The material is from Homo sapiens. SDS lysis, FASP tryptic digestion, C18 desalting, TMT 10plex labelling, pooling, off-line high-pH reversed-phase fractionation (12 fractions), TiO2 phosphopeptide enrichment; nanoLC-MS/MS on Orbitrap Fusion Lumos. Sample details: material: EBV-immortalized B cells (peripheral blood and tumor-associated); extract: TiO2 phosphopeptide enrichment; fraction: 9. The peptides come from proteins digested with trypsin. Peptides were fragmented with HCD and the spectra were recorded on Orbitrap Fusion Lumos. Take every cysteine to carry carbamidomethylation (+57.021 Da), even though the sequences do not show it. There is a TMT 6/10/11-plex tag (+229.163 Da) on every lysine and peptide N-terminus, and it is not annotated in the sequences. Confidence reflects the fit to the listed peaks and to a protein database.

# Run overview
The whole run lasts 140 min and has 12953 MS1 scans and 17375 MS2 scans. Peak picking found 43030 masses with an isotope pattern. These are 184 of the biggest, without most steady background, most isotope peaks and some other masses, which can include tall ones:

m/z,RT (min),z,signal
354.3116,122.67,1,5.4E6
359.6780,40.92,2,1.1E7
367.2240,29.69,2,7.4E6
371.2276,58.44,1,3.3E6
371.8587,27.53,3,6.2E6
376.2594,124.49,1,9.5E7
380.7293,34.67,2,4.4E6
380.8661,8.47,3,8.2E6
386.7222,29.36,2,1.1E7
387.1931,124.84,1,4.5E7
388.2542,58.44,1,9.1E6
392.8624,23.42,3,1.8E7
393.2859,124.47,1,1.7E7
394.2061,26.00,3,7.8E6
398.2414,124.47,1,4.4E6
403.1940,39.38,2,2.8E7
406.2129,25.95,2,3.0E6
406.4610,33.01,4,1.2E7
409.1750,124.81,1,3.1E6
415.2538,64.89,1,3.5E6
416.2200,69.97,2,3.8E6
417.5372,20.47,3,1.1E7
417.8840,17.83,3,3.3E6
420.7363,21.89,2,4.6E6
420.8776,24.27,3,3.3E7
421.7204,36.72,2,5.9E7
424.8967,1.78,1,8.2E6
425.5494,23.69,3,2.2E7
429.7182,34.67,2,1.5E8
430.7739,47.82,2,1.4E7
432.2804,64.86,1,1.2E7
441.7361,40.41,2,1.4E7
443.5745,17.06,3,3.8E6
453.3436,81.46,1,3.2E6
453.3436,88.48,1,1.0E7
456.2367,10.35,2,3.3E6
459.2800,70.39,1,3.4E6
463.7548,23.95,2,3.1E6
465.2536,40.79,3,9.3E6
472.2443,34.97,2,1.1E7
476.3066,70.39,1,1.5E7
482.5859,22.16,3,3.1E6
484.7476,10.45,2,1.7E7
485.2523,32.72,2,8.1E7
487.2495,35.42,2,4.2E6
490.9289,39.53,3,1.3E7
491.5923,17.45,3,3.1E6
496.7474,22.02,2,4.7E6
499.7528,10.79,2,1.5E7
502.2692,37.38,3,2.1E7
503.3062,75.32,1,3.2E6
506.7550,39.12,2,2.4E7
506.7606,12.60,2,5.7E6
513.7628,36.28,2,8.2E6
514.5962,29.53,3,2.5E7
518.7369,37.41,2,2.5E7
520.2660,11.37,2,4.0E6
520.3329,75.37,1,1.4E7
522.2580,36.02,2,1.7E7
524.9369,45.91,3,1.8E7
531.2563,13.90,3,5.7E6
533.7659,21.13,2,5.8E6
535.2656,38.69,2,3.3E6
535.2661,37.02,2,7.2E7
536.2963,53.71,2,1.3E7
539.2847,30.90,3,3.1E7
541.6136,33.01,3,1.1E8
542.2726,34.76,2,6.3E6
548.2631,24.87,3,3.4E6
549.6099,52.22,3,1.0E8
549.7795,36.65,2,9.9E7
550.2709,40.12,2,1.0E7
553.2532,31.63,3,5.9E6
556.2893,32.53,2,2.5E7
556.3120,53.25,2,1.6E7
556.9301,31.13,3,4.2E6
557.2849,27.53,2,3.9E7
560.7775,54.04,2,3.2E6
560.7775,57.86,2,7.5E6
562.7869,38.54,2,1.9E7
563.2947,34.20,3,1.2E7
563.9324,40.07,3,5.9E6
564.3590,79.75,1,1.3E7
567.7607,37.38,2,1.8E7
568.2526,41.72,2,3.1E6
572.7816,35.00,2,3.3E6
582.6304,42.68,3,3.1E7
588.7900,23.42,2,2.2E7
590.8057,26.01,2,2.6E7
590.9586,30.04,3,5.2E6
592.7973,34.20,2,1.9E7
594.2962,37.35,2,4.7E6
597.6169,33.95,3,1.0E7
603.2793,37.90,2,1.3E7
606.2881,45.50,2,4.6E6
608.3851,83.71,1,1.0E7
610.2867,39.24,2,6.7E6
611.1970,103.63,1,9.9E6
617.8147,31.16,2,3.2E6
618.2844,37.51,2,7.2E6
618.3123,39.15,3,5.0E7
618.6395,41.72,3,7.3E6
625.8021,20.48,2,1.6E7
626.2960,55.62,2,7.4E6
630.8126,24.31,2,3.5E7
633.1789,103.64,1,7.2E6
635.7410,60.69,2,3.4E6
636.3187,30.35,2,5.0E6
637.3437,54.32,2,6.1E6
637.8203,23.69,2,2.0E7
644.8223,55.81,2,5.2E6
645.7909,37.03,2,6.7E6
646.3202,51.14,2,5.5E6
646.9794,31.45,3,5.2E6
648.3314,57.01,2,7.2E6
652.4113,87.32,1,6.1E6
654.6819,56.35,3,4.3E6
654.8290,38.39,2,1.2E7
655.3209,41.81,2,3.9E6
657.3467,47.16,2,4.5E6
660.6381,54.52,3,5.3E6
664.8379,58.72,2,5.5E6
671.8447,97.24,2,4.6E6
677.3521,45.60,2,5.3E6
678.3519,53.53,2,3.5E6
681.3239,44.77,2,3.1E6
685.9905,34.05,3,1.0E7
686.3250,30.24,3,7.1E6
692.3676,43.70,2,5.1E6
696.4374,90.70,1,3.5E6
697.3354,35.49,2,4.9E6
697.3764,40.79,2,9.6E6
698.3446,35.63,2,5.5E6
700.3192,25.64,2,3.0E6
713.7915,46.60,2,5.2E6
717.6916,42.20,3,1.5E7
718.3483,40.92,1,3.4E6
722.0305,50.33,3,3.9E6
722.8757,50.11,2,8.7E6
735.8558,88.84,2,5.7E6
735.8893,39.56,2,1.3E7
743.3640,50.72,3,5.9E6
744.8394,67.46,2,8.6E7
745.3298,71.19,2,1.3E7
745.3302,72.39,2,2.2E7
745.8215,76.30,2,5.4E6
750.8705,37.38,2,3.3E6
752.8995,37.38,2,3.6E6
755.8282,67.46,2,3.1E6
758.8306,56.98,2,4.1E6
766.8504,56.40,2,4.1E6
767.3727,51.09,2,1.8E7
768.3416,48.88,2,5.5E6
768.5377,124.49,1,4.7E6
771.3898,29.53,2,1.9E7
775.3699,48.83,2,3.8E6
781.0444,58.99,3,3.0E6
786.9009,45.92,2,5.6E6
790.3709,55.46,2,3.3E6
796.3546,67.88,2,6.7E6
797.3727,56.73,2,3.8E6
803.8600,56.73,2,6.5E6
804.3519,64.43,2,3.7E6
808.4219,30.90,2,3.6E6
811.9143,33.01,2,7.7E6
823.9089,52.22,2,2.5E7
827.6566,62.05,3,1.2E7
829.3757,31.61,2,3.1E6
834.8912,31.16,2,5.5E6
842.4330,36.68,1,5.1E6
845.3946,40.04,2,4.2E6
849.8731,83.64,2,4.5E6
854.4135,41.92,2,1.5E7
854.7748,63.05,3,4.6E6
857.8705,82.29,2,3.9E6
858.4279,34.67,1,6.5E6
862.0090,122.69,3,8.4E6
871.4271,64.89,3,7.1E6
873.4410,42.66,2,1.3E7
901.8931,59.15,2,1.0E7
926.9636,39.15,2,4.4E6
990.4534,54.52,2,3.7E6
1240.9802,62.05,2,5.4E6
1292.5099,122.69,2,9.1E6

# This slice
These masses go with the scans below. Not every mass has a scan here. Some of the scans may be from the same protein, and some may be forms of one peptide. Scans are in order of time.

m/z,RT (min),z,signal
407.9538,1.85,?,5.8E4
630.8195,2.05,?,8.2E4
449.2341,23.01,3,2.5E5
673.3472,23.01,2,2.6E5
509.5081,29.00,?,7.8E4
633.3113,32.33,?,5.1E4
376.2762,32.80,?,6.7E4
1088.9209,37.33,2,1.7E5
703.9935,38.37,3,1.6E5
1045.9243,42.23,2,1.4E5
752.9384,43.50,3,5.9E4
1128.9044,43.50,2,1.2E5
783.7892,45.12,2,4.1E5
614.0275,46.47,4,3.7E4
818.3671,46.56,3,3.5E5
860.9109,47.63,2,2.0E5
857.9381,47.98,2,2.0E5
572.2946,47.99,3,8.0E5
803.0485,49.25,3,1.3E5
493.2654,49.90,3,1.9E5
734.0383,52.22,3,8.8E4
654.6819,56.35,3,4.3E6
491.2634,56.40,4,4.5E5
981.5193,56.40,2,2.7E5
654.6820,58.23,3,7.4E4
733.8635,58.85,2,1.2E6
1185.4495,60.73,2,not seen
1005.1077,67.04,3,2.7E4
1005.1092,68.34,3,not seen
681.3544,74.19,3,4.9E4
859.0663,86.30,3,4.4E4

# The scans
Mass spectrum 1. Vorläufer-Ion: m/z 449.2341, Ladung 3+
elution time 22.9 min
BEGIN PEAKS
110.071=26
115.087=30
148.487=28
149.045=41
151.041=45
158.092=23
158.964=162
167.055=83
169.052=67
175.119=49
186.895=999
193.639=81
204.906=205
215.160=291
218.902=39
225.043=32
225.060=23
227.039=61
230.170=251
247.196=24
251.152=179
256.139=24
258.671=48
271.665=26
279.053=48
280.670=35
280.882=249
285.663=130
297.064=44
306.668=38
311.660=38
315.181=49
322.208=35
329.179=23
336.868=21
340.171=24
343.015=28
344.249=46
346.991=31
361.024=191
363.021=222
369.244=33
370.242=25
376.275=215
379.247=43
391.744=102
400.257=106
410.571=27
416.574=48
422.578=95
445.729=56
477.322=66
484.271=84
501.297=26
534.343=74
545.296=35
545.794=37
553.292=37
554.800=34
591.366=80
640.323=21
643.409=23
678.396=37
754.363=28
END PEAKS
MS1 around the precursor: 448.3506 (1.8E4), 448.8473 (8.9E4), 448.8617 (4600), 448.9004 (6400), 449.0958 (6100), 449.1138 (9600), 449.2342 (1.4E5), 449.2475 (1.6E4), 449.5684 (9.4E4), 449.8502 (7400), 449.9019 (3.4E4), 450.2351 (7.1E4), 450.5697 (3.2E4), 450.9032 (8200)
Assignment: RDS(+79.97)SGGTK (98%)
Source protein: 5'-AMP-activated protein kinase subunit beta-1 (PRKAB1, Q9Y478)
Fragment matches: y(1)+ (376.275) | y(2)+ (477.322) | y(3)+ (534.343) | y(4)+ (591.366) | y(5)+ (678.396) | b(1)++ (193.639) | b(2)+ (501.297) | b(2)++ (251.152) | y(3)-H2O++ (258.671) | b(2)-NH3+ (484.271) | b(3)-H3PO4++ (285.663) | b(4)-H3PO4++ (329.179) | precursor-H3PO4+++ (416.574) | tag ion (230.170)

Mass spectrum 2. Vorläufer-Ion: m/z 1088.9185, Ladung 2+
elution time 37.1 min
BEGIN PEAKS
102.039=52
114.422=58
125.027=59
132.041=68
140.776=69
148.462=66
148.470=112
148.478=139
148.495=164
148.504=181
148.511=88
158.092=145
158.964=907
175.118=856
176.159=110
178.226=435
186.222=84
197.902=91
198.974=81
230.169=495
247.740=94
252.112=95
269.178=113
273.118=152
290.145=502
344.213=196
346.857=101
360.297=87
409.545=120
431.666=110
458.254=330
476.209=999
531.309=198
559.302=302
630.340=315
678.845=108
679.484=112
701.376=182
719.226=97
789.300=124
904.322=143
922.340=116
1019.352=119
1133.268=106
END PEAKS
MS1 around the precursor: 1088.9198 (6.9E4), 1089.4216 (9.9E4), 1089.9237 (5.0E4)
Assignment: NNTAAETEDDES(+79.97)DGEDR (95%)
Source protein: Isoform 2 of Nipped-B-like protein (NIPBL, Q6KC79-2) (or a close relative)
Fragment matches: y(1)+ (175.118) | y(2)+ (290.145) | y(4)+ (476.209) | b(1)+ (344.213) | b(2)+ (458.254) | b(3)+ (559.302) | b(4)+ (630.340) | b(5)+ (701.376) | y(1)-NH3+ (158.092) | y(2)-NH3+ (273.118) | y(7)-H3PO4+ (789.300) | y(8)-H3PO4+ (904.322) | y(9)-H3PO4+ (1019.352) | a(3)+ (531.309) | tag ion (230.169)

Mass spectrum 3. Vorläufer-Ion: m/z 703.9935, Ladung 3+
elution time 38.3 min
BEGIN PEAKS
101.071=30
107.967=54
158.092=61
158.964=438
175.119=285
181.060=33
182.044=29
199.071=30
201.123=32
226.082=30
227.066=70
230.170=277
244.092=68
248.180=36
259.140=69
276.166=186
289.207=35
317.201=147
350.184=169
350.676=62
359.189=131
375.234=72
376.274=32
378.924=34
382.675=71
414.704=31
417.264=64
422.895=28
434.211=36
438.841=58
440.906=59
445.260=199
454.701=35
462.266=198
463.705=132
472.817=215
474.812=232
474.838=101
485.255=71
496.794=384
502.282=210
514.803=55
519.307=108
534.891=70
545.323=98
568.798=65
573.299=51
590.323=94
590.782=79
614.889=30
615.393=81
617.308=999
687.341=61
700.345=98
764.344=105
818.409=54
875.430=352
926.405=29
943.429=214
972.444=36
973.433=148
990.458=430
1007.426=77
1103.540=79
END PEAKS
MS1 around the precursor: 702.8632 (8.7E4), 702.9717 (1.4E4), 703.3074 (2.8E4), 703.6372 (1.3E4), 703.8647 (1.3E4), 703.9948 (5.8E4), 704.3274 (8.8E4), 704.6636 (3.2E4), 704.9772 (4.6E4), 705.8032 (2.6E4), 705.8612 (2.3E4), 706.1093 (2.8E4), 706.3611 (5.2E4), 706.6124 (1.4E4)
Assignment: SQGDM(+15.99)QDLNGNNQSVTR via the M+1 peak (90%)
Fragment matches: y(1)+ (175.119) | y(2)+ (276.166) | y(3)+ (375.234) | y(4)+ (462.266) | y(5)+ (590.323) | y(7)+ (818.409) | y(8)+ (875.430) | b(1)+ (317.201) | b(2)+ (445.260) | b(3)+ (502.282) | b(4)+ (617.308) | b(5)+ (764.344) | b(7)+ (1007.426) | y(1)-NH3+ (158.092) | y(2)-NH3+ (259.140) | y(5)-NH3+ (573.299) | y(6)-NH3+ (687.341) | y(9)-NH3+ (972.444) | b(3)-NH3+ (485.255) | b(5)-CH4SO+ (700.345) | b(7)-CH4SO+ (943.429) | a(1)+ (289.207) | a(2)+ (417.264) | int. VT (201.123) | int. QD (244.092) | imm. Q (101.071) | tag ion (230.170)

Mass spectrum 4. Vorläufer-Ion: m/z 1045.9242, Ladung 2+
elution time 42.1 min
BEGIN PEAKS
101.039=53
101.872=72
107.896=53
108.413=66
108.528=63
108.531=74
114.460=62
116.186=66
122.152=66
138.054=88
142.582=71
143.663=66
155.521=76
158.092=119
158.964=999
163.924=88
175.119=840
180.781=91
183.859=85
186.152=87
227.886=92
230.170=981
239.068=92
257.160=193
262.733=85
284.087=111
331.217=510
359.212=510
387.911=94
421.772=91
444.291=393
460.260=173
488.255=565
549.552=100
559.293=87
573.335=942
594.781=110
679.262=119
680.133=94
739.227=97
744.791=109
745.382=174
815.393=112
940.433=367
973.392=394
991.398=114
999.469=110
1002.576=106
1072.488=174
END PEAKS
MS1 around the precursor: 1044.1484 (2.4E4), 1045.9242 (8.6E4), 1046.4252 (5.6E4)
Assignment: unidentified

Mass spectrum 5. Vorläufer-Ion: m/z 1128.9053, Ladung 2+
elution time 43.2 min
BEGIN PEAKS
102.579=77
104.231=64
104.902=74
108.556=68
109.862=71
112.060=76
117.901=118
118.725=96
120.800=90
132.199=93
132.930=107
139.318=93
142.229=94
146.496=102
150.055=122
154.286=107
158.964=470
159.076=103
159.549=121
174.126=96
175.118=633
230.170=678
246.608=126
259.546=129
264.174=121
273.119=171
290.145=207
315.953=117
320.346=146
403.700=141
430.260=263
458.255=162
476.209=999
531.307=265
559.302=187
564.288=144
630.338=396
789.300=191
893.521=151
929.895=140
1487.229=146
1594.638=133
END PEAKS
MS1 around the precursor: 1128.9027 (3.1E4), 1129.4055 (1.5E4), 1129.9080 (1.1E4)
Relative to scan 2, the neutral mass is about 79.97 Da heavier. The peaks in common include scan 2's b(2)+, b(3)+, b(4)+, y(1)+, y(2)+ and y(4)+.
Assignment: NNTAAET(+79.97)EDDES(+79.97)DGEDR (90%)
Source protein: Isoform 2 of Nipped-B-like protein (NIPBL, Q6KC79-2) (or a close relative)
Fragment matches: y(1)+ (175.118) | y(2)+ (290.145) | y(4)+ (476.209) | b(2)+ (458.255) | b(3)+ (559.302) | b(4)+ (630.338) | y(2)-NH3+ (273.119) | y(7)-H3PO4+ (789.300) | a(2)+ (430.260) | a(3)+ (531.307) | tag ion (230.170)

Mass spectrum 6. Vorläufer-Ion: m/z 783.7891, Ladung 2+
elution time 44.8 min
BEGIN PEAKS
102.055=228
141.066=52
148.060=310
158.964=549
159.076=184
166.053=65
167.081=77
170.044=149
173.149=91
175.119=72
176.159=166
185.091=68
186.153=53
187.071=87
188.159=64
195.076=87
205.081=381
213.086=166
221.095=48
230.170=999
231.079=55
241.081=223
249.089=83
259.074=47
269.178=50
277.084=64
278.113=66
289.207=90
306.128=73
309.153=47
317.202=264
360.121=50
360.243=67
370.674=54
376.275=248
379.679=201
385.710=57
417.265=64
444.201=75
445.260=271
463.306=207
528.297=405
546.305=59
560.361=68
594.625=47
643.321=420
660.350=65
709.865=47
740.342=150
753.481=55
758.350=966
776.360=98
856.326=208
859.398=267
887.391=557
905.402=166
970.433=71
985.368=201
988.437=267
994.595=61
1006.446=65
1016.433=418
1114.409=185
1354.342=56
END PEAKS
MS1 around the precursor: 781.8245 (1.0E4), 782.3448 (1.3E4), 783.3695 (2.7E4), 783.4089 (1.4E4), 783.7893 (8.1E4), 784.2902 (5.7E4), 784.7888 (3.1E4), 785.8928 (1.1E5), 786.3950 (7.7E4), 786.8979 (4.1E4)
Assignment: SQT(+79.97)DDEEM(+15.99)TGE (99%)
Source protein: KxDL motif-containing protein 1 (KXD1, Q9BQD3)
Fragment matches: y(1)+ (148.060) | y(2)+ (205.081) | y(3)+ (306.128) | b(1)+ (317.202) | b(2)+ (445.260) | b(5)+ (856.326) | b(6)+ (985.368) | b(7)+ (1114.409) | y(2)-H2O+ (187.071) | b(3)-H3PO4+ (528.297) | b(4)-H3PO4+ (643.321) | b(5)-H3PO4+ (758.350) | b(6)-H3PO4+ (887.391) | b(7)-H3PO4+ (1016.433) | a(1)+ (289.207) | a(2)+ (417.265) | int. TG-H2O (141.066) | int. TG (159.076) | int. M(+15.99)T-CO (221.095) | int. M(+15.99)T-H2O (231.079) | int. M(+15.99)T (249.089) | int. EM(+15.99)-H2O (259.074) | int. EM(+15.99) (277.084) | imm. E (102.055) | tag ion (230.170)

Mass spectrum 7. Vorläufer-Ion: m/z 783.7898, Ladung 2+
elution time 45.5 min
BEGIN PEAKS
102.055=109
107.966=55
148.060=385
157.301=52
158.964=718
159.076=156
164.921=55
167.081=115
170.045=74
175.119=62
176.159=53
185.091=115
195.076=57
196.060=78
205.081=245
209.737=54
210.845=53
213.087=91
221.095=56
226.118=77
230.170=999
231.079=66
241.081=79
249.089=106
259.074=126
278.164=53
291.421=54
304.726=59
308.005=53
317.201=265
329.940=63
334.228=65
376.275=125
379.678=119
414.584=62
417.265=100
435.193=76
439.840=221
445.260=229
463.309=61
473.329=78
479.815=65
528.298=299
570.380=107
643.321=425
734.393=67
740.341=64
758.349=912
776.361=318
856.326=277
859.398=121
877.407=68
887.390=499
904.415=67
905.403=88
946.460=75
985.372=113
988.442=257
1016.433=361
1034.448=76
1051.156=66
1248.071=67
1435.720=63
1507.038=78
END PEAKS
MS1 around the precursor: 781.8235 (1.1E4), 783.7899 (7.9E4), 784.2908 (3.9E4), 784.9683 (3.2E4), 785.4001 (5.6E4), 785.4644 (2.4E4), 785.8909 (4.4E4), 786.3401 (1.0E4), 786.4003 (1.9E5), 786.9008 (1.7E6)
Same precursor as scan 6. Recurring here: that scan's b(1)+, b(2)+, b(5)+, b(6)+, y(1)+ and y(2)+.
Assignment: SQT(+79.97)DDEEM(+15.99)TGE (99%)
Source protein: KxDL motif-containing protein 1 (KXD1, Q9BQD3)
Fragment matches: y(1)+ (148.060) | y(2)+ (205.081) | b(1)+ (317.201) | b(2)+ (445.260) | b(5)+ (856.326) | b(6)+ (985.372) | b(3)-H3PO4+ (528.298) | b(4)-H3PO4+ (643.321) | b(5)-H3PO4+ (758.349) | b(6)-H3PO4+ (887.390) | b(7)-H3PO4+ (1016.433) | a(2)+ (417.265) | int. TG (159.076) | int. M(+15.99)T-CO (221.095) | int. M(+15.99)T-H2O (231.079) | int. M(+15.99)T (249.089) | imm. E (102.055) | tag ion (230.170)

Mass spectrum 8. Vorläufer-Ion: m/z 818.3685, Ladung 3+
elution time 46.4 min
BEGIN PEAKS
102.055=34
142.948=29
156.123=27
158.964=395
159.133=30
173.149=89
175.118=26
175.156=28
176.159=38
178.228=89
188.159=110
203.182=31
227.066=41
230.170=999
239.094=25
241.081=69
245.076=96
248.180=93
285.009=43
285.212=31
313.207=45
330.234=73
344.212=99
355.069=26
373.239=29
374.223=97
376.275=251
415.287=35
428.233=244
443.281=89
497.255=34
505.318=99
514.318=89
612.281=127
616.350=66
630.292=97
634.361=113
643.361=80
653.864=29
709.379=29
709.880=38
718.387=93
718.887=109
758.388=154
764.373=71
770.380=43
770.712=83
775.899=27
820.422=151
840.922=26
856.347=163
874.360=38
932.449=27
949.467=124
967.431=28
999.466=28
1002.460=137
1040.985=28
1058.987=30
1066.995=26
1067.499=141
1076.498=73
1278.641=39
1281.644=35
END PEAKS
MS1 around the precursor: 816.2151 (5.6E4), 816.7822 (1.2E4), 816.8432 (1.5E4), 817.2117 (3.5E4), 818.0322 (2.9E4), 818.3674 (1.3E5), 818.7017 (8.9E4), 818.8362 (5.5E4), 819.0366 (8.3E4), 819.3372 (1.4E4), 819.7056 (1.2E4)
Assignment: M(+15.99)DS(+79.97)DEDEKEGEEEK (99%)
Source protein: Protein IWS1 homolog (IWS1, Q96ST2)
Fragment matches: y(1)+ (376.275) | y(2)+ (505.318) | y(3)+ (634.361) | y(5)+ (820.422) | y(6)+ (949.467) | y(7)++ (653.864) | y(8)++ (718.387) | y(9)++ (775.899) | y(3)-H2O+ (616.350) | y(8)-H2O++ (709.379) | y(8)-NH3++ (709.880) | b(2)-CH4SO+ (428.233) | imm. E (102.055) | tag ion (230.170) | y(8)++ iso1 (718.887)

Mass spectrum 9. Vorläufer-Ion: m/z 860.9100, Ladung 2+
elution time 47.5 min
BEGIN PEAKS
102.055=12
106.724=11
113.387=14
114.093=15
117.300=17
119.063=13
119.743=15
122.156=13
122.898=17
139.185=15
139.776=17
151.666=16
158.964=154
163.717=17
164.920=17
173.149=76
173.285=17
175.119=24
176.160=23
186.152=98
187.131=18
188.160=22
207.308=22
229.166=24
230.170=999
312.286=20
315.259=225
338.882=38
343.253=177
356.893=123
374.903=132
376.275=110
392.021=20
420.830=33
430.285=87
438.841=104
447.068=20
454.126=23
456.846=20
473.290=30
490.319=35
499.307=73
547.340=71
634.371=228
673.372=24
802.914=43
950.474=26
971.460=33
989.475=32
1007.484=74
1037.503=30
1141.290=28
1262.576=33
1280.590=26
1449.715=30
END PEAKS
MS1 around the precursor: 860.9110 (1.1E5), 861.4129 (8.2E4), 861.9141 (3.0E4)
Assignment: LSS(+79.97)SSSNDSGNK (70%); alternatively LSSS(+79.97)SSNDSGNK (25%)
The doubt is over which residue is modified.
Source protein: Neuroblast differentiation-associated protein AHNAK (AHNAK, Q09666)
Fragment matches for the first candidate: y(1)+ (376.275) | y(2)+ (490.319) | y(3)+ (547.340) | y(4)+ (634.371) | y(7)+ (950.474) | y(8)+ (1037.503) | b(1)+ (343.253) | b(2)+ (430.285) | y(2)-NH3+ (473.290) | y(11)-H3PO4+ (1280.590) | b(3)-H3PO4+ (499.307) | b(5)-H3PO4+ (673.372) | b(8)-H3PO4+ (989.475) | a(1)+ (315.259) | tag ion (230.170)

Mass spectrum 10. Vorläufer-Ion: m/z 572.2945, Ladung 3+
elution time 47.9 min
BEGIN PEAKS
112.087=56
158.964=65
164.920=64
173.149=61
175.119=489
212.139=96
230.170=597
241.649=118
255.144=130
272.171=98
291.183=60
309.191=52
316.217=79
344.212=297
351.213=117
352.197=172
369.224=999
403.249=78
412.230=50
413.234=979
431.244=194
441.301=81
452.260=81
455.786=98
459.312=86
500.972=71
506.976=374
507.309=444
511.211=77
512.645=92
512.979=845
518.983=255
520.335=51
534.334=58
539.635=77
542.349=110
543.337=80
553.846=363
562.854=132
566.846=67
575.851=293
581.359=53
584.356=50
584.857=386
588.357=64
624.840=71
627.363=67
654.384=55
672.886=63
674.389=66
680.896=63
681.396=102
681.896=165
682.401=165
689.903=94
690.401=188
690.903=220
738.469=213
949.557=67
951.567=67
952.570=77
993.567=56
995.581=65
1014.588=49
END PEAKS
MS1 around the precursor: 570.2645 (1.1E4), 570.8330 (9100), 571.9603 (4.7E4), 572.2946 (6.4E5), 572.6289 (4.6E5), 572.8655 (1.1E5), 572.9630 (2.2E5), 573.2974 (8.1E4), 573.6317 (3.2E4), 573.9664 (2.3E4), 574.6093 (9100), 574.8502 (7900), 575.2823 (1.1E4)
Assignment: NS(+79.97)PVTKT(+79.97)PPR (95%)
Source protein: Eukaryotic translation initiation factor 4E-binding protein 1 (EIF4EBP1, Q13541)
Fragment matches: y(1)+ (175.119) | y(2)+ (272.171) | y(3)+ (369.224) | b(1)+ (344.212) | b(2)+ (511.211) | y(2)-NH3+ (255.144) | y(3)-H2O+ (351.213) | y(3)-NH3+ (352.197) | y(4)-H3PO4+ (452.260) | y(6)-H3PO4++ (455.786) | y(8)-H3PO4++ (553.846) | b(2)-H3PO4+ (413.234) | b(6)-H3PO4++ (534.334) | b(7)-H3PO4++ (624.840) | a(1)+ (316.217) | precursor-H3PO4+++ (539.635) | imm. R-NH3 (112.087) | tag ion (230.170)

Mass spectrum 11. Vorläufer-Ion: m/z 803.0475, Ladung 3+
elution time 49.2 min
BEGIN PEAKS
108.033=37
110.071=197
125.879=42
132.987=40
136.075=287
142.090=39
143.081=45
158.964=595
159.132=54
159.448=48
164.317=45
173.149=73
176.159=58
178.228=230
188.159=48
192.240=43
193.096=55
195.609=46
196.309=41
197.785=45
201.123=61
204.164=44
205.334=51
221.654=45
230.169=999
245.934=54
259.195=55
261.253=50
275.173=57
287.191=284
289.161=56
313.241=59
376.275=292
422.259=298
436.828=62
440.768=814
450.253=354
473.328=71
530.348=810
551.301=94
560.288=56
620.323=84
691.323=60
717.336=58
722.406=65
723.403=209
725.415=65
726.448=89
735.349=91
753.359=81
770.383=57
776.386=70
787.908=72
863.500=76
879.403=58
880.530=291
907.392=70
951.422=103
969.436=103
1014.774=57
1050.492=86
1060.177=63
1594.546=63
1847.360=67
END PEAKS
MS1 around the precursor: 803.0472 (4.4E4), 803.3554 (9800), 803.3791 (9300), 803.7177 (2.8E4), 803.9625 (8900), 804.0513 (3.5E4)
Assignment: GYTS(+79.97)DSEVYTDHGRPGK (45%); alternatively GYTSDS(+79.97)EVYTDHGRPGK (25%); alternatively GYTSDSEVY(+79.97)TDHGRPGK (20%); alternatively GYTSDSEVYT(+79.97)DHGRPGK (5%)
The doubt is over which residue is modified.
Source protein: Golgi-specific brefeldin A-resistance guanine nucleotide exchange factor 1 (GBF1, Q92538)
Fragment matches for the first candidate: y(1)+ (376.275) | y(3)+ (530.348) | y(6)+ (880.530) | y(6)++ (440.768) | y(12)++ (787.908) | b(1)+ (287.191) | b(2)+ (450.253) | b(3)+ (551.301) | y(5)-NH3+ (726.448) | y(6)-NH3+ (863.500) | b(4)-H3PO4+ (620.323) | b(5)-H3PO4+ (735.349) | b(7)-H3PO4+ (951.422) | b(8)-H3PO4+ (1050.492) | a(1)+ (259.195) | a(2)+ (422.259) | precursor-H3PO4+++ (770.383) | imm. H (110.071) | imm. Y (136.075) | tag ion (230.169)

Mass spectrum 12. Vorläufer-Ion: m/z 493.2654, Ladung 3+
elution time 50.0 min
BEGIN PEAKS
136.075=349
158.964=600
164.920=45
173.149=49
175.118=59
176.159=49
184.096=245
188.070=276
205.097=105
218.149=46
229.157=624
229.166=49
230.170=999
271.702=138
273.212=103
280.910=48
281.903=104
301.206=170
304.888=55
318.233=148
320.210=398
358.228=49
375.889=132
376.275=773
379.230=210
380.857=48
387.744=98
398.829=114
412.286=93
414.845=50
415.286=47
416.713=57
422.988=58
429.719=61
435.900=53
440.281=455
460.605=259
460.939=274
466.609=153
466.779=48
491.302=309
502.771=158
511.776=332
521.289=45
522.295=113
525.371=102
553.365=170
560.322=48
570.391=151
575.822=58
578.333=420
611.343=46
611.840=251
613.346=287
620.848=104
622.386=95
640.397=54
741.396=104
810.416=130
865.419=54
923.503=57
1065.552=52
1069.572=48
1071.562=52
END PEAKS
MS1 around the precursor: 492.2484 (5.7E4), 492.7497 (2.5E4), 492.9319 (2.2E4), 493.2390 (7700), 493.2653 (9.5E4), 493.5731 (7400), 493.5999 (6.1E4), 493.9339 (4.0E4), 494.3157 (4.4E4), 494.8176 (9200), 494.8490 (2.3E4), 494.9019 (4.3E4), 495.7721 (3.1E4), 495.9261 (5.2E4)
Assignment: ARLS(+79.97)YSDK (99%)
Source protein: Protein kinase C delta type (PRKCD, Q05655)
Fragment matches: y(1)+ (376.275) | y(2)+ (491.302) | y(3)+ (578.333) | y(4)+ (741.396) | b(1)+ (301.206) | b(2)++ (229.157) | b(3)+ (570.391) | y(3)-H2O+ (560.322) | y(5)-H3PO4+ (810.416) | y(6)-H3PO4+ (923.503) | b(2)-NH3+ (440.281) | b(3)-NH3+ (553.365) | b(4)-H3PO4++ (320.210) | b(7)-H3PO4++ (502.771) | a(1)+ (273.212) | precursor-H3PO4+++ (460.605) | imm. Y (136.075) | tag ion (230.170) | precursor-H3PO4+++ iso1 (460.939)

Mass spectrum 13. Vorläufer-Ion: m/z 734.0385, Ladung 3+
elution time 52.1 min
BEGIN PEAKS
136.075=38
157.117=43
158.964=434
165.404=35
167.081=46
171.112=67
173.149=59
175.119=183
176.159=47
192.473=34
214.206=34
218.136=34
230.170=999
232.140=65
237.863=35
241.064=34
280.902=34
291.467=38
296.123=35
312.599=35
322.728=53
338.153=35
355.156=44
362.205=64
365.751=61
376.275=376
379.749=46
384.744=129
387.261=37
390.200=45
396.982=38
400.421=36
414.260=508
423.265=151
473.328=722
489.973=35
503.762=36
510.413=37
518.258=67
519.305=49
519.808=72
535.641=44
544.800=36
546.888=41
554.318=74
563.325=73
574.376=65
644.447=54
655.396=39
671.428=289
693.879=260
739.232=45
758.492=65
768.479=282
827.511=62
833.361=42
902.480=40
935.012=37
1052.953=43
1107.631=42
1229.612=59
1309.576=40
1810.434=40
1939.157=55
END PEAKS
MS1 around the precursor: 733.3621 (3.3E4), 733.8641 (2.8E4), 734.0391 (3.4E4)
Assignment: KGNS(+79.97)PNS(+79.97)EPPTPK (99%)
Source protein: Protein PRRC2A (PRRC2A, P48634)
Fragment matches: y(1)+ (376.275) | y(2)+ (473.328) | y(3)+ (574.376) | y(4)+ (671.428) | y(5)+ (768.479) | y(5)++ (384.744) | b(2)+ (644.447) | b(2)++ (322.728) | b(3)+ (758.492) | b(3)++ (379.749) | b(4)-H3PO4+ (827.511) | b(4)-H3PO4++ (414.260) | b(6)-H3PO4++ (519.808) | tag ion (230.170)

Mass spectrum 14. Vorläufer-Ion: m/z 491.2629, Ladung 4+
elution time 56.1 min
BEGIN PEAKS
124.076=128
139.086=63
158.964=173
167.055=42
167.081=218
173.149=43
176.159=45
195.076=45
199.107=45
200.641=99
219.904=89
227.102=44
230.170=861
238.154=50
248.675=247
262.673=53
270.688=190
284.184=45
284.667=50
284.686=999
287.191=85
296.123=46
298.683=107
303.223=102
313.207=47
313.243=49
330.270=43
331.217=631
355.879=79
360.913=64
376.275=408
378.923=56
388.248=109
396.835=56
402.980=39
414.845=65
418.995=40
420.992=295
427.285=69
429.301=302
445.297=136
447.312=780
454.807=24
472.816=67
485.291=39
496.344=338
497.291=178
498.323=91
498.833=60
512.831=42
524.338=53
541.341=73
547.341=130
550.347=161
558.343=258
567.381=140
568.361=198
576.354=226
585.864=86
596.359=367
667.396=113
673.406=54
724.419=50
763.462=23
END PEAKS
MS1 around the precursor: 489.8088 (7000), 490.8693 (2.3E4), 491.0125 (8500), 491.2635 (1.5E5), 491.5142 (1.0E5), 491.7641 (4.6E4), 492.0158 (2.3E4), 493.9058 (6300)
Assignment: TPS(+79.97)VAKS(+79.97)PEAK (98%)
Source protein: Ena/VASP-like protein (EVL, Q9UI08)
Fragment matches: y(1)+ (376.275) | y(2)+ (447.312) | y(3)+ (576.354) | y(4)+ (673.406) | b(1)+ (331.217) | y(2)-H2O+ (429.301) | y(3)-H2O+ (558.343) | y(6)-H3PO4++ (550.347) | y(7)-H3PO4++ (585.864) | b(3)-H3PO4+ (497.291) | b(4)-H3PO4+ (596.359) | b(5)-H3PO4+ (667.396) | b(6)-H3PO4++ (512.831) | a(1)+ (303.223) | tag ion (230.170)

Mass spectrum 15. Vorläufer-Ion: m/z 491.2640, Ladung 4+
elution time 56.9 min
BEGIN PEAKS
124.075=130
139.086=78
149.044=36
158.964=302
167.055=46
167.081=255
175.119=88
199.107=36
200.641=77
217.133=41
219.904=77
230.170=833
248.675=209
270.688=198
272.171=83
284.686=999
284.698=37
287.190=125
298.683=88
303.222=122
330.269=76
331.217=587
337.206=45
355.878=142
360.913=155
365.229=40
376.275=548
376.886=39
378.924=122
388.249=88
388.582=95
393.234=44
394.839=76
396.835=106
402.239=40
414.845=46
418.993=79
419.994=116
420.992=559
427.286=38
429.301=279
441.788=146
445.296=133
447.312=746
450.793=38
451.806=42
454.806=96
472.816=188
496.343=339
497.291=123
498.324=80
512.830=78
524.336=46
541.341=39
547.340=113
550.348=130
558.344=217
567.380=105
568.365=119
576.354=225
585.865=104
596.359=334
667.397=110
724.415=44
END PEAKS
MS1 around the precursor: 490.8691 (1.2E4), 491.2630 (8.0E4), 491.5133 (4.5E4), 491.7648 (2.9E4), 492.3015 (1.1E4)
Same precursor as scan 14. Recurring here: scan 14's b(1)+, y(1)+, y(2)+ and y(3)+.
Assignment: TPS(+79.97)VAKS(+79.97)PEAK (98%)
Source protein: Ena/VASP-like protein (EVL, Q9UI08)
Fragment matches: y(1)+ (376.275) | y(2)+ (447.312) | y(3)+ (576.354) | y(4)++ (337.206) | b(1)+ (331.217) | y(2)-H2O+ (429.301) | y(3)-H2O+ (558.344) | y(6)-H3PO4++ (550.348) | y(7)-H3PO4++ (585.865) | b(3)-H3PO4+ (497.291) | b(4)-H3PO4+ (596.359) | b(5)-H3PO4+ (667.397) | b(6)-H3PO4++ (512.830) | a(1)+ (303.222) | tag ion (230.170)

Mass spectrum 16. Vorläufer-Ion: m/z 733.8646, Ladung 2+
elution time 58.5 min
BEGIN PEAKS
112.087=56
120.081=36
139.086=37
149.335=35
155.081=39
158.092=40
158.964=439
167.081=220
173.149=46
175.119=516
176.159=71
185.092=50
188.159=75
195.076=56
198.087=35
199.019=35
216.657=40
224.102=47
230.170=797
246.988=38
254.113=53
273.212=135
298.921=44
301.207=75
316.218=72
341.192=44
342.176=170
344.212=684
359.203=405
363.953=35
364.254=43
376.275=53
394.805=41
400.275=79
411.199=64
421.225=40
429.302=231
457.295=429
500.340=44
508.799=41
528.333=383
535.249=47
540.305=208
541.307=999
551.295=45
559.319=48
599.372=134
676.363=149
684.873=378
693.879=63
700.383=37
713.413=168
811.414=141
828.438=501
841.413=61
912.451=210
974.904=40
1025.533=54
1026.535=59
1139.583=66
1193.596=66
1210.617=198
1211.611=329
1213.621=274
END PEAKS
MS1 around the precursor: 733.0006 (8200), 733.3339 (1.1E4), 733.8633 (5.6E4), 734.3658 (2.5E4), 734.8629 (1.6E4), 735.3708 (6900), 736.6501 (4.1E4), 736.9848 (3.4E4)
Assignment: NLAANDLS(+79.97)PSR (99%)
Source protein: 5-cytosine rRNA methyltransferase NSUN4 (NSUN4, Q96CB9)
Fragment matches: y(1)+ (175.119) | y(3)+ (359.203) | b(1)+ (344.212) | b(2)+ (457.295) | b(3)+ (528.333) | b(4)+ (599.372) | b(5)+ (713.413) | b(6)+ (828.438) | y(1)-NH3+ (158.092) | y(3)-H2O+ (341.192) | y(3)-NH3+ (342.176) | y(5)-H3PO4+ (541.307) | y(8)-H3PO4+ (841.413) | y(9)-H3PO4+ (912.451) | y(10)-H3PO4+ (1025.533) | b(6)-NH3+ (811.414) | a(1)+ (316.218) | a(2)+ (429.302) | a(3)+ (500.340) | precursor-H3PO4++ (684.873) | int. PS-H2O (167.081) | int. PS (185.092) | imm. R-NH3 (112.087) | tag ion (230.170) | y(10)-H3PO4+ iso1 (1026.535)

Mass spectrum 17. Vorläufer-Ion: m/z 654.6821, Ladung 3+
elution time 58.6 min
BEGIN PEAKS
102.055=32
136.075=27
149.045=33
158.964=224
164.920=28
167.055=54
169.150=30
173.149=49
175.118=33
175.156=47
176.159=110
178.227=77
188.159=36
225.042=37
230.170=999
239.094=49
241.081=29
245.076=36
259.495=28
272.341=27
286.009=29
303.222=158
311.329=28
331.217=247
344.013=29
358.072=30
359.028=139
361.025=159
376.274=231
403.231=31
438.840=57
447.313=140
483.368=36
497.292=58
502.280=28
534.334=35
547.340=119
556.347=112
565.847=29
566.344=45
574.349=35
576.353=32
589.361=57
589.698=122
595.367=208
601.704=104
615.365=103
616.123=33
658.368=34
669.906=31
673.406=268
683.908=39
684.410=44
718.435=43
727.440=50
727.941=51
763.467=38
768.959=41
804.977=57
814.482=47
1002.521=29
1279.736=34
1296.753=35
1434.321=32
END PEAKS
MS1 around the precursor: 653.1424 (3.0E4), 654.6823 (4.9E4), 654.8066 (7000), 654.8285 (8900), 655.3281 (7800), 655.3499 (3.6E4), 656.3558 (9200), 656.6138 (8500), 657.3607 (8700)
The same neutral mass as scan 14, in a different charge state, but 2 min later. The peaks in common include scan 14's b(1)+, y(1)+, y(2)+, y(3)+ and y(4)+.
Assignment: TPS(+79.97)VAKS(+79.97)PEAK (75%); alternatively T(+79.97)PSVAKS(+79.97)PEAK (20%)
The doubt is over which residue is modified.
Source protein: Ena/VASP-like protein (EVL, Q9UI08)
Fragment matches for the first candidate: y(1)+ (376.274) | y(2)+ (447.313) | y(3)+ (576.353) | y(4)+ (673.406) | b(1)+ (331.217) | b(3)-H3PO4+ (497.292) | a(1)+ (303.222) | imm. E (102.055) | tag ion (230.170)

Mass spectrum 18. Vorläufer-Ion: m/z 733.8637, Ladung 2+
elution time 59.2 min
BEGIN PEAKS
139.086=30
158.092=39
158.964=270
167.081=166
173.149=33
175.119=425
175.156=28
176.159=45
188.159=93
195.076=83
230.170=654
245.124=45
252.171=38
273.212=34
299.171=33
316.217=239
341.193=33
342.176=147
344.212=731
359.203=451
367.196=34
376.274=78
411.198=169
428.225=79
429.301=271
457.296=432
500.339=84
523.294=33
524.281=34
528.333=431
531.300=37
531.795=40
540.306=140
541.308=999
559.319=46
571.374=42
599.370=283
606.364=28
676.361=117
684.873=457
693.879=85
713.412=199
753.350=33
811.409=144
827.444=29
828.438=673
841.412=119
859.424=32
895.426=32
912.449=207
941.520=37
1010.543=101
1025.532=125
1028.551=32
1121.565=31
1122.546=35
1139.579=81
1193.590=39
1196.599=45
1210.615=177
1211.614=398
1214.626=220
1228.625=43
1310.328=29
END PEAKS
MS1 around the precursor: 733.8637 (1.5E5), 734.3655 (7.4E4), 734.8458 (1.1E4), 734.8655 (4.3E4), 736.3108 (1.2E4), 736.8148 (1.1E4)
The same precursor as scan 16. Shared peaks include scan 16's b(1)+, b(2)+, b(3)+, b(4)+, b(5)+, b(6)+, y(1)+ and y(3)+.
Assignment: NLAANDLS(+79.97)PSR (99%)
Source protein: 5-cytosine rRNA methyltransferase NSUN4 (NSUN4, Q96CB9)
Fragment matches: y(1)+ (175.119) | y(3)+ (359.203) | b(1)+ (344.212) | b(2)+ (457.296) | b(3)+ (528.333) | b(4)+ (599.370) | b(5)+ (713.412) | b(6)+ (828.438) | b(7)+ (941.520) | y(1)-NH3+ (158.092) | y(2)-NH3+ (245.124) | y(3)-H2O+ (341.193) | y(3)-NH3+ (342.176) | y(4)-H3PO4+ (428.225) | y(5)-H3PO4+ (541.308) | y(8)-H3PO4+ (841.412) | y(9)-H3PO4+ (912.449) | y(10)-H3PO4+ (1025.532) | b(6)-NH3+ (811.409) | b(8)-H3PO4+ (1010.543) | a(1)+ (316.217) | a(2)+ (429.301) | a(3)+ (500.339) | a(4)+ (571.374) | precursor-H3PO4++ (684.873) | tag ion (230.170)

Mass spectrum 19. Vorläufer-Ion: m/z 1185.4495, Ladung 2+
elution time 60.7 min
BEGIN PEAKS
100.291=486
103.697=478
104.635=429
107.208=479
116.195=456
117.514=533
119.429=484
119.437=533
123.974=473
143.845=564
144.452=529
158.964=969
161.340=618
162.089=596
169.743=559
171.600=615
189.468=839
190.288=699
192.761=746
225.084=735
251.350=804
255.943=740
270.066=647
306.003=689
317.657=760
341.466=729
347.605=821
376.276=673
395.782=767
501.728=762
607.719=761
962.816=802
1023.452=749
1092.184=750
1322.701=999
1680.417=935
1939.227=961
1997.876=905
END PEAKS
Assignment: not identified

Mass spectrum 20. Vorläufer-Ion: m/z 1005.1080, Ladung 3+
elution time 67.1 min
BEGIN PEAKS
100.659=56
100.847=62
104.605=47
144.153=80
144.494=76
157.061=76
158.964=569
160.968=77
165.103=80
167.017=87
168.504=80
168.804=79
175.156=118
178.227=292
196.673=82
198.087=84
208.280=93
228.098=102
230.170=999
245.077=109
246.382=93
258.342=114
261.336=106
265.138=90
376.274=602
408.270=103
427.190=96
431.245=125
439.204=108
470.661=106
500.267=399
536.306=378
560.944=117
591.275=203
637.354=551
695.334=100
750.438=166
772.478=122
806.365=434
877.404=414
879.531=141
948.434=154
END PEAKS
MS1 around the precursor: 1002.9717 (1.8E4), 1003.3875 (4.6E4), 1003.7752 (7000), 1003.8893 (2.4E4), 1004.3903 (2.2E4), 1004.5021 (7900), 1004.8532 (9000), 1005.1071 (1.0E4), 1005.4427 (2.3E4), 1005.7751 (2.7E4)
Assignment: GGSCSQAACSNSAQGSDES(+79.97)LITCK (35%); alternatively GGSCSQAACS(+79.97)NSAQGSDESLITCK (20%); alternatively GGSCSQAACSNSAQGS(+79.97)DESLITCK (20%); alternatively GGSCSQAACSNS(+79.97)AQGSDESLITCK (15%)
The doubt is over which residue is modified.
Source protein: HLA class I histocompatibility antigen, C alpha chain (HLA-C, P10321)
Fragment matches for the first candidate: y(1)+ (376.274) | y(2)+ (536.306) | y(3)+ (637.354) | y(4)+ (750.438) | b(3)+ (431.245) | b(4)+ (591.275) | b(6)+ (806.365) | b(7)+ (877.404) | b(8)+ (948.434) | tag ion (230.170)

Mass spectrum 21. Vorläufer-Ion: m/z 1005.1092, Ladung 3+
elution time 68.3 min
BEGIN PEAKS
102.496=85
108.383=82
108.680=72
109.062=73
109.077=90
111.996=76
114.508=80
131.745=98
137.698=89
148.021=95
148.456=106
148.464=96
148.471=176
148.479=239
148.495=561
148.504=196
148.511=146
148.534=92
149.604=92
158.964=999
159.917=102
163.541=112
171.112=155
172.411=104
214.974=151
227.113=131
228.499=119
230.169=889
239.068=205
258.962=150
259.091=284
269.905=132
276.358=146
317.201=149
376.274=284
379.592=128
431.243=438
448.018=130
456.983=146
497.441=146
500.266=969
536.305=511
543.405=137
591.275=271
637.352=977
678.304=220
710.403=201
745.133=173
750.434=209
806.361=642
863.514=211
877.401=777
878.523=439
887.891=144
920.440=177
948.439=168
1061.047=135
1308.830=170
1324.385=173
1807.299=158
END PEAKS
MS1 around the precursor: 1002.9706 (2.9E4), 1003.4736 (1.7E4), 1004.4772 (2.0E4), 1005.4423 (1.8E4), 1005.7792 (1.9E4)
Assignment: GGSCSQAACSNSAQGSDES(+79.97)LITCK (25%); alternatively GGSCSQAACS(+79.97)NSAQGSDESLITCK (25%); alternatively GGSCSQAACSNSAQGS(+79.97)DESLITCK (20%); alternatively GGSCSQAACSNS(+79.97)AQGSDESLITCK (15%)
The doubt is over which residue is modified.
Source protein: HLA class I histocompatibility antigen, C alpha chain (HLA-C, P10321)
Fragment matches for the first candidate: y(1)+ (376.274) | y(2)+ (536.305) | y(3)+ (637.352) | y(4)+ (750.434) | y(5)+ (863.514) | b(3)+ (431.243) | b(4)+ (591.275) | b(5)+ (678.304) | b(6)+ (806.361) | b(7)+ (877.401) | b(8)+ (948.439) | a(8)+ (920.440) | tag ion (230.169)

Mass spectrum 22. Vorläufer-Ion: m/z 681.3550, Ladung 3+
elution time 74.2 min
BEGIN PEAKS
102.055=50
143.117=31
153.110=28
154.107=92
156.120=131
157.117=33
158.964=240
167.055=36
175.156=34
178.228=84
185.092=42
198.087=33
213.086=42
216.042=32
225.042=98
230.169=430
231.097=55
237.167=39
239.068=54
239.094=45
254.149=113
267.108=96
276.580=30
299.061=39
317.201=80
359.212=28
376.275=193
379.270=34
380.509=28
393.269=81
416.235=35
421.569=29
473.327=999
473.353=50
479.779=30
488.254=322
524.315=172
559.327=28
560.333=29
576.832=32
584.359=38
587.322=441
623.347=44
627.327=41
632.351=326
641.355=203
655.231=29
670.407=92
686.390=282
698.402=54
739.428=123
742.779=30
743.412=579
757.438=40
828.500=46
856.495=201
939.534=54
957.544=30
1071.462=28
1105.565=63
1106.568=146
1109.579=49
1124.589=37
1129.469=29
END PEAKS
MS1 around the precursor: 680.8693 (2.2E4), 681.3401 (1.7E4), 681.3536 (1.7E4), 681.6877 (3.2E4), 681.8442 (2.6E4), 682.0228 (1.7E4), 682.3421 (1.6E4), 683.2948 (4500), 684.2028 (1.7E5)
Assignment: EEVVGLTETSS(+79.97)QPK (75%); alternatively EEVVGLTETS(+79.97)SQPK (20%)
The doubt is over which residue is modified.
Source protein: B-lymphocyte antigen CD20 (MS4A1, P11836)
Fragment matches for the first candidate: y(1)+ (376.275) | y(2)+ (473.327) | y(2)++ (237.167) | b(1)+ (359.212) | b(2)+ (488.254) | b(3)+ (587.322) | b(4)+ (686.390) | b(5)+ (743.412) | b(6)+ (856.495) | b(7)+ (957.544) | y(3)-NH3+ (584.359) | y(4)-H3PO4+ (670.407) | y(5)-H3PO4+ (757.438) | b(7)-H2O+ (939.534) | a(3)+ (559.327) | a(6)+ (828.500) | int. TE-H2O (213.086) | int. TE (231.097) | imm. E (102.055) | tag ion (230.169)

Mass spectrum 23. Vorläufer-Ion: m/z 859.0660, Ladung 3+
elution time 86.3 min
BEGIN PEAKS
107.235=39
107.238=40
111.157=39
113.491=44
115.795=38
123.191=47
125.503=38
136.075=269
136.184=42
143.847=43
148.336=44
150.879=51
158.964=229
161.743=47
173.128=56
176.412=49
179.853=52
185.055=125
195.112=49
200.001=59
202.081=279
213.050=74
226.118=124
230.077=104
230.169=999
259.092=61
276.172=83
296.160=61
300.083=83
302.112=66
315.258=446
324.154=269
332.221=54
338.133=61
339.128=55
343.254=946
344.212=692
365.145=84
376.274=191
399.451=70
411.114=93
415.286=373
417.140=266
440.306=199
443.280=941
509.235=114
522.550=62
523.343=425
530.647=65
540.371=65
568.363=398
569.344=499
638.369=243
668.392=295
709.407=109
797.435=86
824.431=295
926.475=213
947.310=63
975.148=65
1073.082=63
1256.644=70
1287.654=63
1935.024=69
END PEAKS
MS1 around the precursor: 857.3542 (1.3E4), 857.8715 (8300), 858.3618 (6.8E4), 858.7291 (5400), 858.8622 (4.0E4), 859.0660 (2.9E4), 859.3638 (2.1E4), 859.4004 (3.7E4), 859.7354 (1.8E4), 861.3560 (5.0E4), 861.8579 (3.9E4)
Assignment: NVPQEES(+79.97)LEDSDVDADFK (85%); alternatively NVPQEESLEDS(+79.97)DVDADFK (15%)
The doubt is over which residue is modified.
Source protein: Importin subunit alpha-4 (KPNA3, O00505)
Fragment matches for the first candidate: y(1)+ (376.274) | y(2)+ (523.343) | y(3)+ (638.369) | y(4)+ (709.407) | y(5)+ (824.431) | b(1)+ (344.212) | b(2)+ (443.280) | b(4)+ (668.392) | b(5)+ (797.435) | b(6)+ (926.475) | a(2)+ (415.286) | tag ion (230.169)

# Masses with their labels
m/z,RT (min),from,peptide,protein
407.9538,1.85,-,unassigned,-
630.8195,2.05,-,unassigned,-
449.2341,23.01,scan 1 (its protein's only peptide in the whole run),RDS(+79.97)SGGTK,PRKAB1 (rests on one peptide)
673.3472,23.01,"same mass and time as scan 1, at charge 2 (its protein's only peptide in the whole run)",RDS(+79.97)SGGTK,PRKAB1 (rests on one peptide)
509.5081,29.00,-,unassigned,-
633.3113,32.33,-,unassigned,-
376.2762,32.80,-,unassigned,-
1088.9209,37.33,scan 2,NNTAAETEDDES(+79.97)DGEDR,NIPBL (or a close relative)
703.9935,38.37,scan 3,SQGDM(+15.99)QDLNGNNQSVTR via the M+1 peak,-
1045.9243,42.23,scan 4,unassigned,-
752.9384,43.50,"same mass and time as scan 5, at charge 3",NNTAAET(+79.97)EDDES(+79.97)DGEDR,NIPBL (or a close relative)
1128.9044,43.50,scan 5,NNTAAET(+79.97)EDDES(+79.97)DGEDR,NIPBL (or a close relative)
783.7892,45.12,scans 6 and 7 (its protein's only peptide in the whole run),SQT(+79.97)DDEEM(+15.99)TGE,KXD1 (rests on one peptide)
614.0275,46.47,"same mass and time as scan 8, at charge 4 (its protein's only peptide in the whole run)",M(+15.99)DS(+79.97)DEDEKEGEEEK,IWS1 (rests on one peptide)
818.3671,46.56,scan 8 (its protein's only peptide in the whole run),M(+15.99)DS(+79.97)DEDEKEGEEEK,IWS1 (rests on one peptide)
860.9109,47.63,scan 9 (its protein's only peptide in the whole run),LSS(+79.97)SSSNDSGNK (site uncertain),AHNAK (rests on one peptide)
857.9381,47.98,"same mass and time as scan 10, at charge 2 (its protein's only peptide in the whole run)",NS(+79.97)PVTKT(+79.97)PPR,EIF4EBP1 (rests on one peptide)
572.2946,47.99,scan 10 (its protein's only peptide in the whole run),NS(+79.97)PVTKT(+79.97)PPR,EIF4EBP1 (rests on one peptide)
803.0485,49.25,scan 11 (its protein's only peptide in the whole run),GYTS(+79.97)DSEVYTDHGRPGK (site uncertain),GBF1 (rests on one peptide)
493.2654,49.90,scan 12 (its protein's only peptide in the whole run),ARLS(+79.97)YSDK,PRKCD (rests on one peptide)
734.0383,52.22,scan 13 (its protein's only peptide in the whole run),KGNS(+79.97)PNS(+79.97)EPPTPK,PRRC2A (rests on one peptide)
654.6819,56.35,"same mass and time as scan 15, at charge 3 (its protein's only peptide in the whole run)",TPS(+79.97)VAKS(+79.97)PEAK,EVL (rests on one peptide)
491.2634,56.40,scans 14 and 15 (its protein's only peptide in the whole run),TPS(+79.97)VAKS(+79.97)PEAK,EVL (rests on one peptide)
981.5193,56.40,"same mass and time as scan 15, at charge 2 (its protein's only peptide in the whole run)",TPS(+79.97)VAKS(+79.97)PEAK,EVL (rests on one peptide)
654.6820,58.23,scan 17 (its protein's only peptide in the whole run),TPS(+79.97)VAKS(+79.97)PEAK (site uncertain),EVL (rests on one peptide)
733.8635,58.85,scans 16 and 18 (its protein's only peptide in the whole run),NLAANDLS(+79.97)PSR,NSUN4 (rests on one peptide)
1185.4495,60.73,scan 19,unassigned,-
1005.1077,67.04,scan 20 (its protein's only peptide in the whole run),GGSCSQAACSNSAQGSDES(+79.97)LITCK (site uncertain),HLA-C (rests on one peptide)
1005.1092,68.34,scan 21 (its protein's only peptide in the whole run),GGSCSQAACSNSAQGSDES(+79.97)LITCK (site uncertain),HLA-C (rests on one peptide)
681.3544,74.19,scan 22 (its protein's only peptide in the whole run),EEVVGLTETSS(+79.97)QPK (site uncertain),MS4A1 (rests on one peptide)
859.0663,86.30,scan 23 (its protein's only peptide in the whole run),NVPQEES(+79.97)LEDSDVDADFK (site uncertain),KPNA3 (rests on one peptide)